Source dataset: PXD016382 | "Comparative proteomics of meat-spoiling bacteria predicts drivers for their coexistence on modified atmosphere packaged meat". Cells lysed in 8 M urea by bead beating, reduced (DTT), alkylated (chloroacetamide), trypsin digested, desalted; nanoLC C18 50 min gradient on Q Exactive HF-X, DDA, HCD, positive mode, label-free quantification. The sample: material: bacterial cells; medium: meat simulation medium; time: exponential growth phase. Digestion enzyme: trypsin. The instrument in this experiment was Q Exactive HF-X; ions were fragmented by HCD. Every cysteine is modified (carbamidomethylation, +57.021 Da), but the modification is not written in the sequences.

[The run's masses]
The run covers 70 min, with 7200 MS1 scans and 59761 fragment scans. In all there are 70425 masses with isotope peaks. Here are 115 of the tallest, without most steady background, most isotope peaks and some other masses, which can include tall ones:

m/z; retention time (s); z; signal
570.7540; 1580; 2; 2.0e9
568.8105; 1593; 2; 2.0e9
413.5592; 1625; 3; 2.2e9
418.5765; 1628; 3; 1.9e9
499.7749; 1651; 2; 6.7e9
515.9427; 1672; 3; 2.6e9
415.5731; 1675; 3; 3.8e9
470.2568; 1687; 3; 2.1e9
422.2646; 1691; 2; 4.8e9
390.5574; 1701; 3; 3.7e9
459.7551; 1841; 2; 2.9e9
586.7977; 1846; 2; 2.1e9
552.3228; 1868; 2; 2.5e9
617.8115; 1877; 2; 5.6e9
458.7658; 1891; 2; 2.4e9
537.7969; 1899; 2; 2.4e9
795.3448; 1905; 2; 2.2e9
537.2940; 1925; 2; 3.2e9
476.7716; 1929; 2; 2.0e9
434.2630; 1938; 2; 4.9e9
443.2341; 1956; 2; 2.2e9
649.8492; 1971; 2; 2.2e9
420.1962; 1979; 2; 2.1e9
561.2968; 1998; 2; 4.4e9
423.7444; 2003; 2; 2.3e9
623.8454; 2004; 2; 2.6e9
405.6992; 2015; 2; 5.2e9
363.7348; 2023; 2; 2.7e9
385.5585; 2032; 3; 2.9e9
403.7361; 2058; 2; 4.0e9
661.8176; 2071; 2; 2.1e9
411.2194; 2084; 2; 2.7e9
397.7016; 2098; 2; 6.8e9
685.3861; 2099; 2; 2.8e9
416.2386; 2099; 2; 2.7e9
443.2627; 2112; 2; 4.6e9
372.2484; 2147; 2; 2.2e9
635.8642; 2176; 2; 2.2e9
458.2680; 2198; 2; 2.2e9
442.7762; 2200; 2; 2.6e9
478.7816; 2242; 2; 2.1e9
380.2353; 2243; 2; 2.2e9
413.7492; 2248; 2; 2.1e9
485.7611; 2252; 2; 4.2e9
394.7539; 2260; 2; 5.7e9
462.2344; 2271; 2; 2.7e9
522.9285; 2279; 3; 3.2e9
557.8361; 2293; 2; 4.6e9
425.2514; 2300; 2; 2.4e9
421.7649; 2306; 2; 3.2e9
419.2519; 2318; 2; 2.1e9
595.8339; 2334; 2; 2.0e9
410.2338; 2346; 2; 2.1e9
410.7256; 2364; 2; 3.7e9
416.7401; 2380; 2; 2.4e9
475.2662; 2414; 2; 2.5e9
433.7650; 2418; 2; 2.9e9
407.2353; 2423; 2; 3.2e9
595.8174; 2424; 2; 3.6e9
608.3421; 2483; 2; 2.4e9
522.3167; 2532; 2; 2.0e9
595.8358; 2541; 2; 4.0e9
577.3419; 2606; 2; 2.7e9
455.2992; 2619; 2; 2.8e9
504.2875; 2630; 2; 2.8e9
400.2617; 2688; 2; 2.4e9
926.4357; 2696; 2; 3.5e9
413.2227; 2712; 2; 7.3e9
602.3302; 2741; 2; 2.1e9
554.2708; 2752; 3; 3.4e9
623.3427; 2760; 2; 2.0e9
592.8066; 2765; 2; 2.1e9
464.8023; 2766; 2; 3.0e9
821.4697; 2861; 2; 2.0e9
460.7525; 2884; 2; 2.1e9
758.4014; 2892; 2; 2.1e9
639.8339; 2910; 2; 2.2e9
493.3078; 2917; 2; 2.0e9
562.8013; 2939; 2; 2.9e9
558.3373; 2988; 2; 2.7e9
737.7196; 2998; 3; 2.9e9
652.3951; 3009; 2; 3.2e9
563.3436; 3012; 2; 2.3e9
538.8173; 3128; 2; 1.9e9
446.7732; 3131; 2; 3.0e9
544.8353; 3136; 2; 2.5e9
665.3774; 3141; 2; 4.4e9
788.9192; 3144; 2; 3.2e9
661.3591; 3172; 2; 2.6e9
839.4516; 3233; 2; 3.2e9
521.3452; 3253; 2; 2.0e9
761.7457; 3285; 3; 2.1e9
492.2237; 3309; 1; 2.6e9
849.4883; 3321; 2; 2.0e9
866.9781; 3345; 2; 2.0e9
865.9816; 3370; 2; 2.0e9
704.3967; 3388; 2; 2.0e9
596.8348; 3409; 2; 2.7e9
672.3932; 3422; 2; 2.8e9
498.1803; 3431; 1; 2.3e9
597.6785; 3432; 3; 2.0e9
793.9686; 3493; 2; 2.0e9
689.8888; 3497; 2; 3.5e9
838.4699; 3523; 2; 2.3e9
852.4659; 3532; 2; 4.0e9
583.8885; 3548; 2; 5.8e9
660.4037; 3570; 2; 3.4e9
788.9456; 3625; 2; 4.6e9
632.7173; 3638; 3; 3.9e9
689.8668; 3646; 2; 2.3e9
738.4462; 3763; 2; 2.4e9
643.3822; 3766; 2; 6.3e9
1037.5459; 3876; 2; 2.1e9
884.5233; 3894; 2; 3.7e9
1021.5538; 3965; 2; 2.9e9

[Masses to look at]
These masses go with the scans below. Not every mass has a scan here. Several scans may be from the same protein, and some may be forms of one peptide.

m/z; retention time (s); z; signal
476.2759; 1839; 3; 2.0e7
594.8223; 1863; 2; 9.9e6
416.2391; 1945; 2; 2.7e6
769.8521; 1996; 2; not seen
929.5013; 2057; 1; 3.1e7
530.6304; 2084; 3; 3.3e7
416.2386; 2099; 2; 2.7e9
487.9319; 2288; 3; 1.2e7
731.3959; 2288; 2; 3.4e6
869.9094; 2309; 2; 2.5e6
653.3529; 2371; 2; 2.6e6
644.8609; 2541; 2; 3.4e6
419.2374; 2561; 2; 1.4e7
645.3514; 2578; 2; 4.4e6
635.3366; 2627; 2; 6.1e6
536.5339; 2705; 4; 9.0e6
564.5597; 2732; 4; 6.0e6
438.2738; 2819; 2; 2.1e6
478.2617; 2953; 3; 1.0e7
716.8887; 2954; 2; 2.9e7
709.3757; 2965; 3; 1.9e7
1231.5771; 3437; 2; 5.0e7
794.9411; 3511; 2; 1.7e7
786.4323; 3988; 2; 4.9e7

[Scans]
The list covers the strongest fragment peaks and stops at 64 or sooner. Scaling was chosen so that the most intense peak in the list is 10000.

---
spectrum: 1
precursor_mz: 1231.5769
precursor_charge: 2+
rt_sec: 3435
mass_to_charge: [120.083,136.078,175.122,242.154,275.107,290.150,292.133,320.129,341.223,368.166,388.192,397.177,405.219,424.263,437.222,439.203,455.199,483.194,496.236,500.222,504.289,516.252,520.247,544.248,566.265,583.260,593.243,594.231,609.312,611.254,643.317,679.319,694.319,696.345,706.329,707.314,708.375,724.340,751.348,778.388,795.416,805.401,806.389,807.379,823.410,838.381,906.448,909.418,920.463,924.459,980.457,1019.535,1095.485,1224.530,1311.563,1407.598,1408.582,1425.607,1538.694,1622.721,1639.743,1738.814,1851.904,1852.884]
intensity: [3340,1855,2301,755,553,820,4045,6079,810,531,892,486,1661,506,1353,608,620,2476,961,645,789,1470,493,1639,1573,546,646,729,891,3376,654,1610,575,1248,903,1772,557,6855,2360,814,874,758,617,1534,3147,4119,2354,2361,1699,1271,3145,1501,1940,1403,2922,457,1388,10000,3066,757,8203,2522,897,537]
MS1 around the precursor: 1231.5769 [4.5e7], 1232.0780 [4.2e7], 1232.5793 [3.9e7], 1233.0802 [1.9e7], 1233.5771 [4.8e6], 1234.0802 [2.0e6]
Proposed peptide: DGFYQLVTINSEDAASGQEFDR, probability 0.99
Peak annotations: 120.083 = Imm-F, 136.078 = Imm-Y, 175.122 = y1, 242.154 = internal-QL, 290.150 = y2, 292.133 = a3, 320.129 = b3, 341.223 = internal-QLV, 368.166 = internal-GFY, 405.219 = internal-YQL, 437.222 = y3, 439.203 = internal-FYQ, 455.199 = a4, 483.194 = b4, 504.289 = internal-YQLV, 566.265 = y4, 583.260 = a5, 593.243 = b5-H2O, 594.231 = b5-NH3, 611.254 = b5, 694.319 = y5, 696.345 = a6, 706.329 = b6-H2O, 707.314 = b6-NH3, 724.340 = b6, 751.348 = y6, 795.416 = a7, 805.401 = b7-H2O, 806.389 = b7-NH3, 823.410 = b7, 838.381 = y7, 906.448 = b8-H2O, 909.418 = y8, 924.459 = b8, 980.457 = y9, 1019.535 = b9-H2O, 1095.485 = y10, 1224.530 = y11, 1311.563 = y12, 1407.598 = y13-H2O, 1408.582 = y13-NH3, 1425.607 = y13, 1538.694 = y14, 1622.721 = y15-NH3, 1639.743 = y15, 1738.814 = y16, 1851.904 = y17

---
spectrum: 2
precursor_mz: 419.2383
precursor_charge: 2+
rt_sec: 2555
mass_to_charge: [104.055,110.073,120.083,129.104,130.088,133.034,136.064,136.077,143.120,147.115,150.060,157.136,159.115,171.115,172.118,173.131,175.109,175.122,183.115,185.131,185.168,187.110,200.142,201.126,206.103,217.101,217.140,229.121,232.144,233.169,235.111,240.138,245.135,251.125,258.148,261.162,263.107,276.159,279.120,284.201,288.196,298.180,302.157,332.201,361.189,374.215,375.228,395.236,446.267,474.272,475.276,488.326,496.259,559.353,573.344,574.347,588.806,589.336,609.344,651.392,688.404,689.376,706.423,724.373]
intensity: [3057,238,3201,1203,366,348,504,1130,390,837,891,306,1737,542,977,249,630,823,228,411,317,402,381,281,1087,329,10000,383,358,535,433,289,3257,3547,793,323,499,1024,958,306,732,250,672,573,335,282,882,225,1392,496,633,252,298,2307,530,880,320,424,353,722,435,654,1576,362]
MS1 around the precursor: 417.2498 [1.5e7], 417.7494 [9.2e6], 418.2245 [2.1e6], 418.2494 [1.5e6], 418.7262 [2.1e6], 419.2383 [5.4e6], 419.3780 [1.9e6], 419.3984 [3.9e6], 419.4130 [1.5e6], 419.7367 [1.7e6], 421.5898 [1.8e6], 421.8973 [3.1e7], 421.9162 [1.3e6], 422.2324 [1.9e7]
Proposed peptide: MFIAVEK, probability 0.99
Peak annotations: 104.055 = Imm-M, 120.083 = Imm-F, 129.104 = y1-H2O, 130.088 = y1-NH3, 147.115 = y1, 251.125 = a2, 258.148 = y2-H2O, 276.159 = y2, 279.120 = b2, 284.201 = internal-IAV, 332.201 = internal-FIA, 375.228 = y3, 446.267 = y4, 559.353 = y5, 706.423 = y6

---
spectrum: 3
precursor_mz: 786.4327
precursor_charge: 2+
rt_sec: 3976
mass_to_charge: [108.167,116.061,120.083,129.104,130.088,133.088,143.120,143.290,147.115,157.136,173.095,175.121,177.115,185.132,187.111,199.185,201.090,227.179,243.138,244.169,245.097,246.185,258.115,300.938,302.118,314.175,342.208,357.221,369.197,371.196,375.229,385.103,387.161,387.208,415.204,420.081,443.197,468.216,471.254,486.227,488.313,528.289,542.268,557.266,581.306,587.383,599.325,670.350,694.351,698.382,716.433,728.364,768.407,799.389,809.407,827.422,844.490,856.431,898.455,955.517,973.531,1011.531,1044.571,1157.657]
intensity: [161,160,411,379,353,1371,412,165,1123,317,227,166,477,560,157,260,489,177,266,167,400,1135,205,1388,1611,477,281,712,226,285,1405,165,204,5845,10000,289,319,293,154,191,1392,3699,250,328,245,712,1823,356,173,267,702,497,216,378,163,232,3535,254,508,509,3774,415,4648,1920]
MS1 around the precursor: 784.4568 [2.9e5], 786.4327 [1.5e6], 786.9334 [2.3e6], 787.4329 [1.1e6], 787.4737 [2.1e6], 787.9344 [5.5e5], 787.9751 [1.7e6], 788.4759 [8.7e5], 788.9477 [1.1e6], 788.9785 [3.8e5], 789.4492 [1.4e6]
Proposed peptide: FN[Ammonia-loss]GILAEGAEVIEVK, probability 0.70 / none of these, probability 0.30
Peak annotations: 120.083 = Imm-F, 129.104 = y1-H2O, 130.088 = y1-NH3, 147.115 = y1, 157.136 = internal-LA-CO, 173.095 = internal-AE-CO, 185.132 = internal-LA, 199.185 = internal-IL-CO, 201.090 = internal-AE, 227.179 = internal-IL, 243.138 = internal-IE, 245.097 = b2, 246.185 = y2, 302.118 = b3, 314.175 = internal-LAE, 342.208 = internal-EVI, 357.221 = y3-H2O, 371.196 = internal-LAEG, 375.229 = y3, 387.208 = a4, 415.204 = b4, 471.254 = internal-EVIE, 488.313 = y4, 528.289 = b5, 587.383 = y5, 599.325 = b6, 716.433 = y6, 728.364 = b7, 844.490 = y8, 856.431 = b9, 955.517 = y9-H2O, 973.531 = y9, 1044.571 = y10, 1157.657 = y11

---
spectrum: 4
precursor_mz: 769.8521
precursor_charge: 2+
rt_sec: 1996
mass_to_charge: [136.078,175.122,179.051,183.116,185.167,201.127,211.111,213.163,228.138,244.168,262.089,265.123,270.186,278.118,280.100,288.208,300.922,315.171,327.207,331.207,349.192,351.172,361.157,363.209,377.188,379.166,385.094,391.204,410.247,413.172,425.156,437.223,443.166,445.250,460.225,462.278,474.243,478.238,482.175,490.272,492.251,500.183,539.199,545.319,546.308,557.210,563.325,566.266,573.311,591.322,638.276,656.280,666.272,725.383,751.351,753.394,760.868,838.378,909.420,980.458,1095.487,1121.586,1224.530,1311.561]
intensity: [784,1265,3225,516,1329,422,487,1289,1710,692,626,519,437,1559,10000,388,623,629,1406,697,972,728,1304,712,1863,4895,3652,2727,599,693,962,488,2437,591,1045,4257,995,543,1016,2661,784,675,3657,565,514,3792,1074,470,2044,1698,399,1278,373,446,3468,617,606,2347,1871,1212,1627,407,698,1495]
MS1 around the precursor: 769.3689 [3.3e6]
Compared with scan 1, the neutral mass is about 923.45 Da lighter. Shared peaks include scan 1's y4, y6, y7, y8, y9, y10, y11 and y12.
Proposed peptide: INSEDAASGQEFDR, probability 0.99
Peak annotations: 175.122 = y1, 211.111 = b2-NH3, 228.138 = b2, 315.171 = b3, 437.223 = y3, 566.266 = y4, 656.280 = y12++, 751.351 = y6, 838.378 = y7, 909.420 = y8, 980.458 = y9, 1095.487 = y10, 1224.530 = y11, 1311.561 = y12

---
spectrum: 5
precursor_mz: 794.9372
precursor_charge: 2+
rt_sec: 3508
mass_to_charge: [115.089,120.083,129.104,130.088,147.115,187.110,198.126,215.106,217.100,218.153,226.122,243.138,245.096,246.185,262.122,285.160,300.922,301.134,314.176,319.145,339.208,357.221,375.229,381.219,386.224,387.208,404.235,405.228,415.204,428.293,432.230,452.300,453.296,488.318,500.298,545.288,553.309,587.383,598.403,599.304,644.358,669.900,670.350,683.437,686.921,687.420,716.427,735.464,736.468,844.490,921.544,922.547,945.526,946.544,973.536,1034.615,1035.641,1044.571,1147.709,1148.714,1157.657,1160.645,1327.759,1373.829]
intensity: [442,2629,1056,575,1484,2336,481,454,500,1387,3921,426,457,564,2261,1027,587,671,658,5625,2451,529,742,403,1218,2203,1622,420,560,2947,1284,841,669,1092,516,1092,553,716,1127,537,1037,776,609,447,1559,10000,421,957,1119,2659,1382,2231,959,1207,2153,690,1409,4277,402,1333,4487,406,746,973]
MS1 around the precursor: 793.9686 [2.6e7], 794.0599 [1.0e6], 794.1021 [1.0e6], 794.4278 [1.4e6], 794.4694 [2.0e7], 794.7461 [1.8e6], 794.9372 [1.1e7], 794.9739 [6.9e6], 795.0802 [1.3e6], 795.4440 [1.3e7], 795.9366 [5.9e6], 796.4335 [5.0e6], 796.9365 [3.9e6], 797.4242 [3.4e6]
Proposed peptide: FNGILAEGAEVIEVK, probability 0.90
Peak annotations: 120.083 = Imm-F, 129.104 = y1-H2O, 130.088 = y1-NH3, 147.115 = y1, 245.096 = b2-NH3, 246.185 = y2, 262.122 = b2, 285.160 = internal-NGI, 301.134 = b3-H2O, 314.176 = internal-LAE, 319.145 = b3, 357.221 = y3-H2O, 375.229 = y3, 404.235 = a4, 415.204 = b4-NH3, 432.230 = b4, 488.318 = y4, 587.383 = y5, 716.427 = y6, 844.490 = y8, 973.536 = y9, 1044.571 = y10, 1157.657 = y11, 1327.759 = y13
Probably mixed in: DVPQLIWHGLPLAK, 2+, precursor 793.97. Ions: 215.106 = b2, 218.153 = y2, 428.293 = y4, 553.309 = b5, 598.403 = y6, 735.464 = y7, 921.544 = y8, 1147.709 = y10

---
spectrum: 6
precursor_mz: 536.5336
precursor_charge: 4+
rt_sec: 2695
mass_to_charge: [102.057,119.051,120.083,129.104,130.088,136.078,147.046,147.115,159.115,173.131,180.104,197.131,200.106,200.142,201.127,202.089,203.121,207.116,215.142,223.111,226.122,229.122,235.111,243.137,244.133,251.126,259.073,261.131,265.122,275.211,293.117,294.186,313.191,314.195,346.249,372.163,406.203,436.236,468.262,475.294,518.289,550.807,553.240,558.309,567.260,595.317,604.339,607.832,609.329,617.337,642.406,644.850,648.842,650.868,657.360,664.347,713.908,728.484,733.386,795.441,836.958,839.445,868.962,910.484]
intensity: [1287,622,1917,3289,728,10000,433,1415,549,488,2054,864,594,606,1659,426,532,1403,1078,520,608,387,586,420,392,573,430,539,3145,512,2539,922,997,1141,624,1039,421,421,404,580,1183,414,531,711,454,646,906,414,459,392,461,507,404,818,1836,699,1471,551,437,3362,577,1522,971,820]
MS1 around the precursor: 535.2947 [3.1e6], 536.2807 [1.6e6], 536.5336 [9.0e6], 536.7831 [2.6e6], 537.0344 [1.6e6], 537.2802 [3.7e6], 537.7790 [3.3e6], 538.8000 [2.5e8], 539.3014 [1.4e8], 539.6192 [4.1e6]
Proposed peptide: YEIM[Oxidation]YIVRPDIEEEAKK via the M+1 peak, probability 0.99
Peak annotations: 102.057 = Imm-E, 129.104 = y1-H2O, 130.088 = y1-NH3, 136.078 = Imm-Y, 147.115 = y1, 200.142 = internal-AK, 201.127 = internal-DI-CO, 215.142 = internal-EI-CO, 229.122 = internal-DI, 243.137 = internal-EI, 261.131 = internal-IM[Oxidation], 265.122 = a2, 275.211 = y2, 293.117 = b2, 346.249 = y3, 406.203 = b3, 468.262 = internal-VRPD, 475.294 = y4, 553.240 = b4, 604.339 = y5, 607.832 = y10++, 617.337 = y15+++, 657.360 = y11++, 713.908 = y12++, 733.386 = y6, 795.441 = y13++, 836.958 = y14-CH4SO++, 868.962 = y14++

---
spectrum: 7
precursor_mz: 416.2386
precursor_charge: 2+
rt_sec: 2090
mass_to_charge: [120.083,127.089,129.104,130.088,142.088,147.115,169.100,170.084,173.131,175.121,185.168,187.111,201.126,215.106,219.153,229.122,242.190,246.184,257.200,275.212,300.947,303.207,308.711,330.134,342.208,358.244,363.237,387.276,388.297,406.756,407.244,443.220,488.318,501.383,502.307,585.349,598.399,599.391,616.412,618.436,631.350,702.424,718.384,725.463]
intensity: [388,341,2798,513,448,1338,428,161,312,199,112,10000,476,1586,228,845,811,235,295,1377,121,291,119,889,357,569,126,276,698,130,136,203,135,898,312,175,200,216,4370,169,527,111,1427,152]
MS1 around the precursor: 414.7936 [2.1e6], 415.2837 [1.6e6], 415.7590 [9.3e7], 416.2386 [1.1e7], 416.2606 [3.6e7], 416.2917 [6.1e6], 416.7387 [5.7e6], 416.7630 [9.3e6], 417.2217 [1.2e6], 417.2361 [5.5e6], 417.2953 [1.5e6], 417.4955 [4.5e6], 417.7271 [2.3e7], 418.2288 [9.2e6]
Proposed peptide: ISEDVIR, probability 0.85 / none of these, probability 0.15
Peak annotations: 173.131 = a2, 175.121 = y1, 201.126 = b2, 387.276 = y3, 502.307 = y4, 631.350 = y5, 718.384 = y6
Probably mixed in: DVDLLKK, 2+, precursor 415.76. Ions: 147.115 = y1, 215.106 = b2, 275.212 = y2, 330.134 = b3, 388.297 = y3, 443.220 = b4, 501.383 = y4, 616.412 = y5

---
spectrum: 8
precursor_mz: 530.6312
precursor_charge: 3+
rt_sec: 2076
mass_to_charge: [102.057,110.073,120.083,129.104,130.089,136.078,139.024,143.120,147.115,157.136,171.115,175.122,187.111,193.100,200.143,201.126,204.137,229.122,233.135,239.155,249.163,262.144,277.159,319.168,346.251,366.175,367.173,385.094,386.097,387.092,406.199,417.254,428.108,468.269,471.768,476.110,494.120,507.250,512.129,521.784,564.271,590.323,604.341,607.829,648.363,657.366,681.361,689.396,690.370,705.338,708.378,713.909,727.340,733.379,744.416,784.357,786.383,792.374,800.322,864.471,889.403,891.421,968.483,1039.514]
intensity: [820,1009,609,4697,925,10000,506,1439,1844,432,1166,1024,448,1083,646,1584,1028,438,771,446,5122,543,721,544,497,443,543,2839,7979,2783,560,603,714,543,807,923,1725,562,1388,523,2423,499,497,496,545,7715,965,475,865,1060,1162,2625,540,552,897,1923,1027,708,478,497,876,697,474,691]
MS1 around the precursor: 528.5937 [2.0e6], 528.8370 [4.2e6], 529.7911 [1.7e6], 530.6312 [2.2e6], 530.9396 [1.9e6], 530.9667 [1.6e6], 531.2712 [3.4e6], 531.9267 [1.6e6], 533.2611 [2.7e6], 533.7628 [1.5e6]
Proposed peptide: YIVRPDIEEEAKK, probability 0.99
Peak annotations: 102.057 = Imm-E, 129.104 = y1-H2O, 130.089 = y1-NH3, 136.078 = Imm-Y, 147.115 = y1, 249.163 = a2, 277.159 = b2, 346.251 = y3, 604.341 = y5, 607.829 = y10++, 648.363 = y11-H2O++, 657.366 = y11++, 713.909 = y12++, 733.379 = y6, 744.416 = b6

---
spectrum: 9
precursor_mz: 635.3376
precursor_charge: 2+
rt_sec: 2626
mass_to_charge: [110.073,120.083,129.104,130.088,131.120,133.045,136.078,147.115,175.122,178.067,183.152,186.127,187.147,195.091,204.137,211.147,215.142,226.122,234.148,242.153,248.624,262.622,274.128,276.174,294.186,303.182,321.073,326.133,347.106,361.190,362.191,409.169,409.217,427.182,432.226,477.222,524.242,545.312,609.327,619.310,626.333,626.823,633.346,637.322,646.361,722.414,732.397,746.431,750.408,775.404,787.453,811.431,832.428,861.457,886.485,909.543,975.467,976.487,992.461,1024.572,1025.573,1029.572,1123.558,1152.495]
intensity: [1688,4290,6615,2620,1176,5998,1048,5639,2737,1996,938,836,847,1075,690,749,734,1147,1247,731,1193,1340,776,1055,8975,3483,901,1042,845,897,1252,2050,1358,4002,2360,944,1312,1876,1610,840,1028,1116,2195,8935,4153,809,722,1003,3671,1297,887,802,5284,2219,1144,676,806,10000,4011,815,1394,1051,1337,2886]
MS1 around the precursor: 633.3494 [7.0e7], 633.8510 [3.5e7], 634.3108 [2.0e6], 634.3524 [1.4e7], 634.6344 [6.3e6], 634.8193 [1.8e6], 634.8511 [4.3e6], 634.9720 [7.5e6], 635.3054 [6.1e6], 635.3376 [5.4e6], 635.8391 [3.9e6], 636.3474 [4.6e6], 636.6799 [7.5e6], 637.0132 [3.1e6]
Proposed peptide: RLAYEIN[Deamidated]DFK, probability 0.99
Peak annotations: 120.083 = Imm-F, 129.104 = y1-H2O, 130.088 = y1-NH3, 136.078 = Imm-Y, 147.115 = y1, 276.174 = y2-H2O, 294.186 = y2, 409.217 = y3, 524.242 = y4, 626.333 = prec-H2O++, 626.823 = prec-NH3++, 633.346 = b5, 637.322 = y5, 746.431 = b6, 861.457 = b7, 976.487 = b8, 1123.558 = b9

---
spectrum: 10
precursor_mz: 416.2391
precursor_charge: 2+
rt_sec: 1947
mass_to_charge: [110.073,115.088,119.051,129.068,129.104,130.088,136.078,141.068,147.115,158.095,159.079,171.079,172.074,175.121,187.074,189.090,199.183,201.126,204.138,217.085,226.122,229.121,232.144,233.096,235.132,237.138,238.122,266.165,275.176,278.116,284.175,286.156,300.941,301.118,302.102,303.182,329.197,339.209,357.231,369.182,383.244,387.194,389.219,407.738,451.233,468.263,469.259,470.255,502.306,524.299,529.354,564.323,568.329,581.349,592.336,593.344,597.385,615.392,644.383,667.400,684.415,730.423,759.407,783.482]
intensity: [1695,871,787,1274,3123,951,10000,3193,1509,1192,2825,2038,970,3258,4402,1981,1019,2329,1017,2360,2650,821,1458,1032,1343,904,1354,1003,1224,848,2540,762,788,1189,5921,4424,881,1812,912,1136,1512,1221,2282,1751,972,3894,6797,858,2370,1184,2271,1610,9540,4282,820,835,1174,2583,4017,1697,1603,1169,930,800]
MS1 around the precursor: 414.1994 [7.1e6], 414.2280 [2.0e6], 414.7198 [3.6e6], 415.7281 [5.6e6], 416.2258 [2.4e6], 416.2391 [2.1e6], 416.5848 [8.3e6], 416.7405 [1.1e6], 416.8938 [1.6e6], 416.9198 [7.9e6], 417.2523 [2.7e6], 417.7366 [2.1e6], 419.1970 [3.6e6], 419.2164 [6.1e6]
Proposed peptide: TDLINAGK, probability 0.90
Peak annotations: 129.104 = y1-H2O, 130.088 = y1-NH3, 147.115 = y1, 189.090 = a2, 204.138 = y2, 217.085 = b2, 275.176 = y3, 389.219 = y4, 502.306 = y5, 615.392 = y6, 730.423 = y7
Probably mixed in: ADDIIAGR, 2+, precursor 415.73. Ions: 175.121 = y1, 187.074 = b2, 232.144 = y2, 302.102 = b3, 303.182 = y3, 529.354 = y5, 644.383 = y6, 759.407 = y7

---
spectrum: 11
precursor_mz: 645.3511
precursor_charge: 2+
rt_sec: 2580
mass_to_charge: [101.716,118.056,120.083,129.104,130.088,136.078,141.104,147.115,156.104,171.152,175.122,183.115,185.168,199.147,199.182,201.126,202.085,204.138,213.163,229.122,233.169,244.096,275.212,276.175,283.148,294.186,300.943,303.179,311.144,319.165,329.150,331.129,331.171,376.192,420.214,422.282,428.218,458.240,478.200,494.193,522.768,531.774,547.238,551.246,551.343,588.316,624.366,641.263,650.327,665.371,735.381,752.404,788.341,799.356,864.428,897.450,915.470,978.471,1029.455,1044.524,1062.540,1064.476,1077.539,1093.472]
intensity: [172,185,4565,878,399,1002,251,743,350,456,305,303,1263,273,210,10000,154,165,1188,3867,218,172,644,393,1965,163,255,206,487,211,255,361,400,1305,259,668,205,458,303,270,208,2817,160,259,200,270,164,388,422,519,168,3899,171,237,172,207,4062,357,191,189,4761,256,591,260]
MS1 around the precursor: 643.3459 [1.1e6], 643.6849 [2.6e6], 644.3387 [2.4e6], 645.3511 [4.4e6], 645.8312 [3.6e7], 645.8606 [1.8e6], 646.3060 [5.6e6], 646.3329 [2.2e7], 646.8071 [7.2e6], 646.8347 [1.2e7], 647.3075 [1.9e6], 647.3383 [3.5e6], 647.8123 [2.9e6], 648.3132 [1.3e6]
Proposed peptide: IVVNDVVMTN[Deamidated]GK, probability 0.90
Peak annotations: 129.104 = y1-H2O, 130.088 = y1-NH3, 147.115 = y1, 185.168 = a2, 204.138 = y2, 213.163 = b2, 319.165 = y3, 420.214 = y4, 650.327 = y6, 864.428 = y8, 978.471 = y9, 1077.539 = y10

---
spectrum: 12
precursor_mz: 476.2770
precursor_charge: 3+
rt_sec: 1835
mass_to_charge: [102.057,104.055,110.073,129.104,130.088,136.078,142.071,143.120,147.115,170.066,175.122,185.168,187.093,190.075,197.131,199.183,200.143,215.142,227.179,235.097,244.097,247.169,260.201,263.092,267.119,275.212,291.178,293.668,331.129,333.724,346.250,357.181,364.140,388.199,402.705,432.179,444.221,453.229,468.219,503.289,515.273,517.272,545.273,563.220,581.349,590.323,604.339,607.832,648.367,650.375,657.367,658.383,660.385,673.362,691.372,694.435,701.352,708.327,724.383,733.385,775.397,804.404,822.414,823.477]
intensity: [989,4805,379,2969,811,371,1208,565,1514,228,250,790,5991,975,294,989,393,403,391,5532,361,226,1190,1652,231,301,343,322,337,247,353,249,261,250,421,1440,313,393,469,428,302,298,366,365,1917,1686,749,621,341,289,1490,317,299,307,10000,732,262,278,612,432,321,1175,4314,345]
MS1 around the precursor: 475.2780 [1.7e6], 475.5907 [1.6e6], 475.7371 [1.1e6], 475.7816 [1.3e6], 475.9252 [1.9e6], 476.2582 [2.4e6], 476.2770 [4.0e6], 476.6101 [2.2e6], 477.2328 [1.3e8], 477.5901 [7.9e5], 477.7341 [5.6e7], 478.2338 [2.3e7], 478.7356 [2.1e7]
Relative to scan 8, the neutral mass is about 163.06 Da lighter. Recurring here: scan 8's y1, y3, y5, y6, y10++ and y11++. Shifted by that mass: that scan's b6 to 581.349 (b5 here).
Proposed peptide: IVRPDIEEEAKK, probability 0.99
Peak annotations: 102.057 = Imm-E, 129.104 = y1-H2O, 130.088 = y1-NH3, 147.115 = y1, 185.168 = a2, 275.212 = y2, 291.178 = b5++, 293.668 = y5-H2O++, 346.250 = y3, 581.349 = b5, 604.339 = y5, 607.832 = y10++, 648.367 = y11-H2O++, 657.367 = y11++, 694.435 = b6, 733.385 = y6, 823.477 = b7

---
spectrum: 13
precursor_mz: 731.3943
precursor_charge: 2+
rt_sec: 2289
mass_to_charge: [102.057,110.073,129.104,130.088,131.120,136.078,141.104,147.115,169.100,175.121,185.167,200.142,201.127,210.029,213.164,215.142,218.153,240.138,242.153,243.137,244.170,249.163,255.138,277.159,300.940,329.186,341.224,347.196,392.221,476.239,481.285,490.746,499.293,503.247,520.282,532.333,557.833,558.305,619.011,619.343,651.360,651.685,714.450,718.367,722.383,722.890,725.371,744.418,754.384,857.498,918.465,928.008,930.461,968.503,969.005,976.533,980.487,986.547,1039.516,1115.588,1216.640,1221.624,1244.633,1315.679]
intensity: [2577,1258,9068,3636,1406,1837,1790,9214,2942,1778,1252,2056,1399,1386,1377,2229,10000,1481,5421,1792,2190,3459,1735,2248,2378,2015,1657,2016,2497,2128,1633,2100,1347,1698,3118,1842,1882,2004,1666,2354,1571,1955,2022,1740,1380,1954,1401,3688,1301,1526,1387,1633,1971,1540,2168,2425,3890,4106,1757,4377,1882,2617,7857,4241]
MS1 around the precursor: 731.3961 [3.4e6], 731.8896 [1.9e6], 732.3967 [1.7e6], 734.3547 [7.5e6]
Against scan 8, this peptide measures about 128.10 Da lighter. The peaks in common include that scan's b2, b6 and y1. Shifted by that mass: that scan's y3 to 218.153 (y2 here), y5 to 476.239 (y4 here).
Proposed peptide: YIVRPDIEEEAK, probability 0.99
Peak annotations: 102.057 = Imm-E, 129.104 = y1-H2O, 130.088 = y1-NH3, 136.078 = Imm-Y, 147.115 = y1, 185.167 = internal-IV-CO, 200.142 = y2-H2O, 201.127 = y2-NH3, 213.164 = internal-IV, 215.142 = internal-IE-CO, 218.153 = y2, 243.137 = internal-IE, 249.163 = a2, 277.159 = b2, 329.186 = y3-H2O, 347.196 = y3, 476.239 = y4, 532.333 = b4, 558.305 = b9++, 718.367 = y6, 722.383 = prec-H2O++, 722.890 = prec-H2O++ isotope, 744.418 = b6, 857.498 = b7, 930.461 = y8, 986.547 = b8, 1115.588 = b9, 1216.640 = a10, 1244.633 = b10, 1315.679 = b11

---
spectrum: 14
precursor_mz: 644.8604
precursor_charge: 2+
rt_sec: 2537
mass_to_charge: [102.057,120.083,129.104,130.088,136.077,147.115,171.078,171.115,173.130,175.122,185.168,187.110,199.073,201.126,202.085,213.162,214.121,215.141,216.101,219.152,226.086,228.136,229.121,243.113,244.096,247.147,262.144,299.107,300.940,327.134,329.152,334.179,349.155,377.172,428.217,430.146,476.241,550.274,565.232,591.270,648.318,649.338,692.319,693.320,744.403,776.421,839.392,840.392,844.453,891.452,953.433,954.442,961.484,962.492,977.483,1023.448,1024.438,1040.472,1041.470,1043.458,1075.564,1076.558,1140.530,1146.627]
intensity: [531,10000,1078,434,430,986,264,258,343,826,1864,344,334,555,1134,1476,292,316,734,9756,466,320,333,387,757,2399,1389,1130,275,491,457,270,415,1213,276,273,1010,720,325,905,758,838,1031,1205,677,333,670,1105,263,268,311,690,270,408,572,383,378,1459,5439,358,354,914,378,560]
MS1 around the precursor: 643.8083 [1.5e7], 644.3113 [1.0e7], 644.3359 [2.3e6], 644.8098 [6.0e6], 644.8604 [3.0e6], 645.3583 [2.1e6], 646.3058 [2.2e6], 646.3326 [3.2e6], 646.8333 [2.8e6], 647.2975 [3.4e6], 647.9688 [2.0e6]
Compared with scan 11, the neutral mass is about 0.98 Da lighter. Shared peaks include scan 11's b2 and y1. Moved by the same mass: that scan's y6 to 649.338, y9 to 977.483, y10 to 1076.558.
Proposed peptide: IVVNDVVMTNGK, probability 0.90
Peak annotations: 129.104 = y1-H2O, 130.088 = y1-NH3, 147.115 = y1, 185.168 = a2, 187.110 = y2-NH3, 213.162 = b2, 550.274 = y5, 649.338 = y6, 977.483 = y9, 1076.558 = y10
Probably mixed in: FVSNFTDVDDK, 2+, precursor 643.81. Ions: 247.147 = b2, 262.144 = y2, 334.179 = b3, 377.172 = y3, 476.241 = y4, 591.270 = y5, 692.319 = y6, 839.392 = y7, 953.433 = y8, 1040.472 = y9

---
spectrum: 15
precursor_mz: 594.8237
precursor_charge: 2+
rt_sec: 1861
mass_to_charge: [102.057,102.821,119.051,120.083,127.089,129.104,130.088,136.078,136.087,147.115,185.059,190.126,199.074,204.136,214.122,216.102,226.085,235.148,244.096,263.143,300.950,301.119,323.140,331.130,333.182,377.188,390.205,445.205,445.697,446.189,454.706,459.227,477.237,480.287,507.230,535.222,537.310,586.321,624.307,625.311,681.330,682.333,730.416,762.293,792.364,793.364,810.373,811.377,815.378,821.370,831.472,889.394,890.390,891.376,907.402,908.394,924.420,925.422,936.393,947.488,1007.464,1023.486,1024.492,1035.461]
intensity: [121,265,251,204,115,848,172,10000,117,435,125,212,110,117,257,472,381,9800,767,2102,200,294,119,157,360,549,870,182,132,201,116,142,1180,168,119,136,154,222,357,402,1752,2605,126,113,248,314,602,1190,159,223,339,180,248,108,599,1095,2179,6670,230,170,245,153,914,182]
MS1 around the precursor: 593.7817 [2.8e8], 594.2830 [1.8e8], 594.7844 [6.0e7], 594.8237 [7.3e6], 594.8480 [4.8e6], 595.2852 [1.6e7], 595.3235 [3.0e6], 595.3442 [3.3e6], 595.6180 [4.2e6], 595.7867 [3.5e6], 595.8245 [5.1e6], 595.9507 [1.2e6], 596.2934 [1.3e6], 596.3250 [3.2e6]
Compared with scan 10, this peptide measures about 357.17 Da heavier. Shared peaks include that scan's y1, y2 and y7.
Proposed peptide: DNKTDLINAGK, probability 0.90
Peak annotations: 129.104 = y1-H2O, 130.088 = y1-NH3, 147.115 = y1, 204.136 = y2, 459.227 = b4, 480.287 = y9++, 537.310 = y10++, 730.416 = y7, 831.472 = y8
Probably mixed in: YVNEGFSGGEK, 2+, precursor 593.78. Ions: 263.143 = b2, 333.182 = y3, 377.188 = b3, 390.205 = y4, 477.237 = y5, 624.307 = y6, 681.330 = y7, 810.373 = y8, 924.420 = y9, 1023.486 = y10

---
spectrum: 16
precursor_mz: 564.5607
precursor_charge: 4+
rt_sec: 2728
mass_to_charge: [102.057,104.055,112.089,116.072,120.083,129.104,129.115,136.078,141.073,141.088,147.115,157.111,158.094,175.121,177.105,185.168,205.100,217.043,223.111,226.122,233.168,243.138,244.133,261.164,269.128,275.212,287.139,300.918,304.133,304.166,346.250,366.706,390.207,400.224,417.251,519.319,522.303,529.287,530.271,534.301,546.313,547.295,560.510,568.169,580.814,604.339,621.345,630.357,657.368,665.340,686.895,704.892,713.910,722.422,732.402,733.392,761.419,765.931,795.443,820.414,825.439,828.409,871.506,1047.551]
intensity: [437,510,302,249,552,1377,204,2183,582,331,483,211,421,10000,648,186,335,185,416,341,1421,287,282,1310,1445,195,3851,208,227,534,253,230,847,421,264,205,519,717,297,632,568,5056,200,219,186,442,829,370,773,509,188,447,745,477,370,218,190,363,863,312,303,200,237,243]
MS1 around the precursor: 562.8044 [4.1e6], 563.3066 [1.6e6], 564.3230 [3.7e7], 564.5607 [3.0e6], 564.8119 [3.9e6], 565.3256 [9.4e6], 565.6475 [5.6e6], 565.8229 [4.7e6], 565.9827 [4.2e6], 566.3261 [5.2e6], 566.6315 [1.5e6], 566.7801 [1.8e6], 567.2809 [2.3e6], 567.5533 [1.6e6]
Proposed peptide: KYEIMYIVRPDIEEEAKK via the M+1 peak, probability 0.98
Peak annotations: 102.057 = Imm-E, 104.055 = Imm-M, 112.089 = Imm-R-NH3, 129.104 = y1-H2O, 129.115 = Imm-R, 136.078 = Imm-Y, 147.115 = y1, 275.212 = y2, 346.250 = y3, 534.301 = b4, 604.339 = y5, 657.368 = y11++, 665.340 = b5, 713.910 = y12++, 761.419 = b12++, 795.443 = y13++, 828.409 = b6

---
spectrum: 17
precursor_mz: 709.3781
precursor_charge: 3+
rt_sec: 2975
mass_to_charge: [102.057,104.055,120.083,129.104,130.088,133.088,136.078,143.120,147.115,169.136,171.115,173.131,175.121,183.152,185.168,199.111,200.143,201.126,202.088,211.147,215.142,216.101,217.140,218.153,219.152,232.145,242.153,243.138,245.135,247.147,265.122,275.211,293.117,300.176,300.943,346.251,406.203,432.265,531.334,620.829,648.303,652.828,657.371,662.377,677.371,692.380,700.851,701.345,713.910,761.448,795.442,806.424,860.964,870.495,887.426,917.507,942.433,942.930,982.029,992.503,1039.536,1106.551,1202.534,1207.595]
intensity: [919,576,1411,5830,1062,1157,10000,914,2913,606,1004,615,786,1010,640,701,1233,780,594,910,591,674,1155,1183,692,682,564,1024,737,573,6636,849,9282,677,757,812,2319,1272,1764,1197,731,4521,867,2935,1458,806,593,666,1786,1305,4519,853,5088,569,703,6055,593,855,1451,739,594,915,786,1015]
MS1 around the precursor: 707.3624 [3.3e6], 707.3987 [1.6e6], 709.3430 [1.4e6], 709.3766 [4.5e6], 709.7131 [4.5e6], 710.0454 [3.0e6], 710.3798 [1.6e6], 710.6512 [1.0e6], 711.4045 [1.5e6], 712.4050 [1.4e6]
Compared with scan 8, the neutral mass is about 536.24 Da heavier. Shared peaks include scan 8's y1, y3, y11++ and y12++.
Proposed peptide: YEIMYIVRPDIEEEAKK, probability 0.99
Peak annotations: 102.057 = Imm-E, 104.055 = Imm-M, 129.104 = y1-H2O, 130.088 = y1-NH3, 136.078 = Imm-Y, 147.115 = y1, 200.143 = internal-AK, 215.142 = internal-EI-CO, 217.140 = internal-IM-CO, 243.138 = internal-EI, 245.135 = internal-IM, 265.122 = a2, 275.211 = y2, 293.117 = b2, 346.251 = y3, 406.203 = b3, 657.371 = y11++, 713.910 = y12++, 795.442 = y13++, 860.964 = y14++, 917.507 = y15++, 982.029 = y16++

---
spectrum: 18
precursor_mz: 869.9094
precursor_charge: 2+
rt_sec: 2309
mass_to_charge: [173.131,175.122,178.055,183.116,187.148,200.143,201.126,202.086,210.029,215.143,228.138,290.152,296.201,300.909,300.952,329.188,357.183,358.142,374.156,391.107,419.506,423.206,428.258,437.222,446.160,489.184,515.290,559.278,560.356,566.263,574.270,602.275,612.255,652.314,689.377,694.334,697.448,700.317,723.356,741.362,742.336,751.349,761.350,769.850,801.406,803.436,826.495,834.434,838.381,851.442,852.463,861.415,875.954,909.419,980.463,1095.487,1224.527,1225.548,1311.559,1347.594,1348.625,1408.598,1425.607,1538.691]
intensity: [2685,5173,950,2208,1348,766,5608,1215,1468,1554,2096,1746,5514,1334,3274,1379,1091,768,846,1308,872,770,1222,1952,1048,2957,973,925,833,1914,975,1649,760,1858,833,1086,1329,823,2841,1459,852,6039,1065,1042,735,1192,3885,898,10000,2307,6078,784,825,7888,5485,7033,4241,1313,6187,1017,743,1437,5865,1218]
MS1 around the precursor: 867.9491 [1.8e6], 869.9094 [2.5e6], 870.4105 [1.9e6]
Against scan 4, this peptide measures about 200.11 Da heavier. Shared peaks include that scan's y4, y6, y7, y8, y9, y10, y11 and y12. Shifted by that mass: that scan's b2 to 428.258 (b4 here), b3 to 515.290 (b5 here).
Proposed peptide: VTINSEDAASGQEFDR, probability 0.99
Peak annotations: 173.131 = a2, 175.122 = y1, 183.116 = b2-H2O, 187.148 = internal-TI-CO, 200.143 = internal-IN-CO, 201.126 = b2, 202.086 = internal-NS, 215.143 = internal-TI, 228.138 = internal-IN, 290.152 = y2, 296.201 = b3-H2O, 329.188 = internal-TIN, 428.258 = b4, 437.222 = y3, 446.160 = internal-NSED, 515.290 = b5, 566.263 = y4, 742.336 = b7-NH3, 751.349 = y6, 769.850 = y14++, 838.381 = y7, 909.419 = y8, 980.463 = y9, 1095.487 = y10, 1224.527 = y11, 1311.559 = y12, 1425.607 = y13, 1538.691 = y14

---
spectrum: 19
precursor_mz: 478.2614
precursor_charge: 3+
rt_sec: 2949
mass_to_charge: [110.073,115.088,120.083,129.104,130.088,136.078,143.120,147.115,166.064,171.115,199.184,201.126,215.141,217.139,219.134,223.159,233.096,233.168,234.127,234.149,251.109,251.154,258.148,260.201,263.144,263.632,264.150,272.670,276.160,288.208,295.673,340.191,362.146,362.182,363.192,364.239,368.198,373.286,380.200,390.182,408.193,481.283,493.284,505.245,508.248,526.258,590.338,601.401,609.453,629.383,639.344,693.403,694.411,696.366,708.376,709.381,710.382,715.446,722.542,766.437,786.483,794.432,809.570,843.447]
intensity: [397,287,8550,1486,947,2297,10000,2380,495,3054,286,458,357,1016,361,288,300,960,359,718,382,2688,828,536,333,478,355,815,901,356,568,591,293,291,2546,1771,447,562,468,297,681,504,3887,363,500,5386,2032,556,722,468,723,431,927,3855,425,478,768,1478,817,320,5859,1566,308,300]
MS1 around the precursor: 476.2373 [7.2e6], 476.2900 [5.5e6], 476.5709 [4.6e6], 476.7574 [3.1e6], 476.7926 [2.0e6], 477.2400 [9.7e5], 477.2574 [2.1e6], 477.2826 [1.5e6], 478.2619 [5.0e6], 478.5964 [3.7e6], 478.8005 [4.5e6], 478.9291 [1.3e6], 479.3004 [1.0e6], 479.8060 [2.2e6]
Proposed peptide: IHIEPFGIYSEK, probability 0.99
Peak annotations: 110.073 = Imm-H, 120.083 = Imm-F, 129.104 = y1-H2O, 130.088 = y1-NH3, 136.078 = Imm-Y, 143.120 = internal-GI-CO, 147.115 = y1, 171.115 = internal-GI, 223.159 = a2, 251.154 = b2, 258.148 = y2-H2O, 263.632 = y4++, 276.160 = y2, 295.673 = b5++, 340.191 = internal-IEP, 363.192 = y3, 364.239 = b3, 380.200 = internal-HIE, 493.284 = b4, 508.248 = y4-H2O, 526.258 = y4, 590.338 = b5, 639.344 = y5, 696.366 = y6, 766.437 = a7, 794.432 = b7

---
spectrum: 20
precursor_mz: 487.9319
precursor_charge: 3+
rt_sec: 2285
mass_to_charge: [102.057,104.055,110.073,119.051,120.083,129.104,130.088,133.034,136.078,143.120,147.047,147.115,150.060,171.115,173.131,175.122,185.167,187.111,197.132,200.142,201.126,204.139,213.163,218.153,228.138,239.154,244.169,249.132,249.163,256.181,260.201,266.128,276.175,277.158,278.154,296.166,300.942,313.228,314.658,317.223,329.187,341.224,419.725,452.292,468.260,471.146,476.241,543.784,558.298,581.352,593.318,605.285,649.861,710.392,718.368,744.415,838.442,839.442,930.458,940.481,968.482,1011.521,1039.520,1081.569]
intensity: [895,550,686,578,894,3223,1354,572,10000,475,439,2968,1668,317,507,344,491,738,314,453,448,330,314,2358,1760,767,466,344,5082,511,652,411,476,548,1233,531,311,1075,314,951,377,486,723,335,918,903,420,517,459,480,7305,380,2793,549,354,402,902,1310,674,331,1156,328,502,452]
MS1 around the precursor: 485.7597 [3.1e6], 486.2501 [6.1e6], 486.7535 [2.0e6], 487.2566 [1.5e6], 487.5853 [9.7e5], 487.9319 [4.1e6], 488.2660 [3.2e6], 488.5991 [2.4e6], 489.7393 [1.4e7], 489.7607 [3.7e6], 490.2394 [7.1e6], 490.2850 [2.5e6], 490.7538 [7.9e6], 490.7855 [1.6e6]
Same neutral mass as scan 13, at another charge and at about the same time. The peaks in common include that scan's b2, b6, b9++, y1, y2, y4, y6 and y8.
Proposed peptide: YIVRPDIEEEAK, probability 0.99
Peak annotations: 102.057 = Imm-E, 129.104 = y1-H2O, 130.088 = y1-NH3, 136.078 = Imm-Y, 147.115 = y1, 185.167 = internal-IV-CO, 200.142 = y2-H2O, 201.126 = y2-NH3, 213.163 = internal-IV, 218.153 = y2, 249.163 = a2, 256.181 = internal-VR, 277.158 = b2, 329.187 = y3-H2O, 468.260 = internal-VRPD, 476.241 = y4, 543.784 = y9++, 558.298 = b9++, 593.318 = y10++, 605.285 = y5, 649.861 = y11++, 718.368 = y6, 744.415 = b6, 930.458 = y8

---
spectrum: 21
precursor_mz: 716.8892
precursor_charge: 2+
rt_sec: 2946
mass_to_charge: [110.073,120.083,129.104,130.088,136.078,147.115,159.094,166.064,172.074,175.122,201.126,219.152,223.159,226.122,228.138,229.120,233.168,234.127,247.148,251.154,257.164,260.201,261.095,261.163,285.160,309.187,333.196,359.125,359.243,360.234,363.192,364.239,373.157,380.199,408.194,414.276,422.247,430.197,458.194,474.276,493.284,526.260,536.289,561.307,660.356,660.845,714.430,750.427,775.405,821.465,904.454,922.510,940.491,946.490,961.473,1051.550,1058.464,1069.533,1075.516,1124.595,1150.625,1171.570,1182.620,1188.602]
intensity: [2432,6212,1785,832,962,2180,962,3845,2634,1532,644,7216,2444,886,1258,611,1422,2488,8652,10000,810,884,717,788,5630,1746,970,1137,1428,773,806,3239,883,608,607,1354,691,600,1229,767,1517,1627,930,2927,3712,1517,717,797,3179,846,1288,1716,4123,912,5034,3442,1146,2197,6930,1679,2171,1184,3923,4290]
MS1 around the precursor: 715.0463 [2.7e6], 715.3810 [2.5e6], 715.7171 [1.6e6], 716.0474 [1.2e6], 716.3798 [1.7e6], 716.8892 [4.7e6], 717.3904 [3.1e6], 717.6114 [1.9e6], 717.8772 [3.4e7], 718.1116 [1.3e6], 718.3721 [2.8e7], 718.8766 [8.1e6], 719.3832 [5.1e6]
The same neutral mass as scan 19, at another charge and at about the same time. Recurring here: that scan's b2, b3, b4, y1, y3 and y4.
Proposed peptide: IHIEPFGIYSEK, probability 0.99
Peak annotations: 110.073 = Imm-H, 120.083 = Imm-F, 129.104 = y1-H2O, 130.088 = y1-NH3, 136.078 = Imm-Y, 147.115 = y1, 223.159 = a2, 251.154 = b2, 363.192 = y3, 364.239 = b3, 380.199 = internal-HIE, 493.284 = b4, 526.260 = y4, 940.491 = y8, 1069.533 = y9, 1182.620 = y10
Probably mixed in: VFLNGEDVSDAIR, 2+, precursor 717.88. Ions: 175.122 = y1, 247.148 = b2, 359.243 = y3, 360.234 = b3, 474.276 = b4, 561.307 = y5, 775.405 = y7, 904.454 = y8, 961.473 = b9, 1075.516 = y10, 1188.602 = y11

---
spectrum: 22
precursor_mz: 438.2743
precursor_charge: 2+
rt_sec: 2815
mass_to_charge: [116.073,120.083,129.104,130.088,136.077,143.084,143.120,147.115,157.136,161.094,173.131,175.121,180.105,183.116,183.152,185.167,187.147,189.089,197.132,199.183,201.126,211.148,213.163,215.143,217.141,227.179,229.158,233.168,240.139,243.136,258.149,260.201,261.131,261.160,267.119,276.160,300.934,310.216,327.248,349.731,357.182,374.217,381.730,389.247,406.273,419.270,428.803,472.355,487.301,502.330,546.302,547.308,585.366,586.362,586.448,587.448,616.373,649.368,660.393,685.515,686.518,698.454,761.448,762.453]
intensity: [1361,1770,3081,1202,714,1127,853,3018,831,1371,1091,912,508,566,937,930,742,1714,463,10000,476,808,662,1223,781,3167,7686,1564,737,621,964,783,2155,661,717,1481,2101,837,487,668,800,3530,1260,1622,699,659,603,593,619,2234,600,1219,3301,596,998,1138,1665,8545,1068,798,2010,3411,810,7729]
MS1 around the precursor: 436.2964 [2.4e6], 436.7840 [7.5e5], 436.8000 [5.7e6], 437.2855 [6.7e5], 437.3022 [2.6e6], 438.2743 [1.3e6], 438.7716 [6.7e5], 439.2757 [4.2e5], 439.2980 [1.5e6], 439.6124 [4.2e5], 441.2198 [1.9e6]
Proposed peptide: ILM[Oxidation]LLEK, probability 0.99
Peak annotations: 129.104 = y1-H2O, 130.088 = y1-NH3, 147.115 = y1, 199.183 = a2, 215.143 = internal-LE-CO, 227.179 = b2, 243.136 = internal-LE, 258.149 = y2-H2O, 261.131 = internal-LM[Oxidation], 276.160 = y2, 310.216 = b3-CH4SO, 349.731 = y6-CH4SO++, 374.217 = b3, 381.730 = y6++, 389.247 = y3, 406.273 = prec-CH4SO++, 487.301 = b4, 502.330 = y4, 585.366 = y5-CH4SO, 649.368 = y5, 698.454 = y6-CH4SO, 762.453 = y6

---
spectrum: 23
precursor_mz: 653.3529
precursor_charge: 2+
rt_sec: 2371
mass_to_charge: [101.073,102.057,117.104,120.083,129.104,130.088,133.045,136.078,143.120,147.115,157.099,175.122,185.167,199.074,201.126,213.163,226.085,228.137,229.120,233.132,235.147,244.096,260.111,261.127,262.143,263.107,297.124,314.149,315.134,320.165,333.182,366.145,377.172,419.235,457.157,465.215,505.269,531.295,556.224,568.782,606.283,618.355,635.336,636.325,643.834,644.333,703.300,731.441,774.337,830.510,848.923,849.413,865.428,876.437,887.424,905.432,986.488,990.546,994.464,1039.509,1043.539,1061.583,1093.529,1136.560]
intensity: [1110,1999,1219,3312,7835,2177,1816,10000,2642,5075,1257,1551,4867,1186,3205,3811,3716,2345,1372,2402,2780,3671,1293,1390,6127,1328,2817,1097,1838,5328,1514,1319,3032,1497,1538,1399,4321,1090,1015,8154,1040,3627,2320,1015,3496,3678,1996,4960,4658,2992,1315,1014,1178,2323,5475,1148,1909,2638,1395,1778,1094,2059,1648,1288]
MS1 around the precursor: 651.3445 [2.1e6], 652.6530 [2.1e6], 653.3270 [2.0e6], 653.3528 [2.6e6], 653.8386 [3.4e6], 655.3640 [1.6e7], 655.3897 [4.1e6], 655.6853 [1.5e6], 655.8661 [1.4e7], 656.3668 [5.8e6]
Proposed peptide: none found

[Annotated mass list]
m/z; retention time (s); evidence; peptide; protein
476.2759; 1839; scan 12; IVRPDIEEEAKK; rpsF
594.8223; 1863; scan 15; DNKTDLINAGK; metQ
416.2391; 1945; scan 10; TDLINAGK; metQ
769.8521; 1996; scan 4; INSEDAASGQEFDR; rpsF
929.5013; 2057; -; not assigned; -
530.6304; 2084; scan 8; YIVRPDIEEEAKK; rpsF
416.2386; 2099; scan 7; ISEDVIR; rpsF
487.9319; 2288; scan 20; YIVRPDIEEEAK; rpsF
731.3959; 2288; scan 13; YIVRPDIEEEAK; rpsF
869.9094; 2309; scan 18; VTINSEDAASGQEFDR; rpsF
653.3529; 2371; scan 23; not assigned; -
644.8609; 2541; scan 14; IVVNDVVMTNGK; Pseudouridine synthase (A0A1D2L4C4)
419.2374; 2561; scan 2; MFIAVEK; Pseudouridine synthase (A0A1D2L4C4)
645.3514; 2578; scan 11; IVVNDVVMTN[Deamidated]GK; Pseudouridine synthase (A0A1D2L4C4)
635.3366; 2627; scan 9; RLAYEIN[Deamidated]DFK; rpsF
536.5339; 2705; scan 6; YEIM[Oxidation]YIVRPDIEEEAKK via the M+1 peak; rpsF
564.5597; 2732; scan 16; KYEIMYIVRPDIEEEAKK via the M+1 peak; rpsF
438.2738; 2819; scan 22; ILM[Oxidation]LLEK; metQ
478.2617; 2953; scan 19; IHIEPFGIYSEK; metQ
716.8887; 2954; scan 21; IHIEPFGIYSEK; metQ
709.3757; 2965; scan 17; YEIMYIVRPDIEEEAKK; rpsF
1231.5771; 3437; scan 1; DGFYQLVTINSEDAASGQEFDR; rpsF
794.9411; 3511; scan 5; FNGILAEGAEVIEVK; rpsF
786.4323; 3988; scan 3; FN[Ammonia-loss]GILAEGAEVIEVK (uncertain); rpsF, if the peptide is right

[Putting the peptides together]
- Scans 1, 4, 5, 6, 7, 8, 9, 12, 13, 16, 17, 18 and 20: 11 peptides of Small ribosomal subunit protein bS6 (rpsF, A0A1D2L7S2). These scans cover residues 3-20, 26-40, 46-77 and 81-87 of its 96 residues. Scan 3 may belong here too.
- Scans 2, 11 and 14: 2 peptides of Pseudouridine synthase (BTBSAS_80008, A0A1D2L4C4). These scans cover residues 27-38 and 194-200 of its 238 residues.
- Scans 10, 15, 19, 21 and 22: 4 peptides of Lipoprotein (metQ, A0A1D2LEG8). These scans cover residues 96-118 and 143-149 of its 271 residues.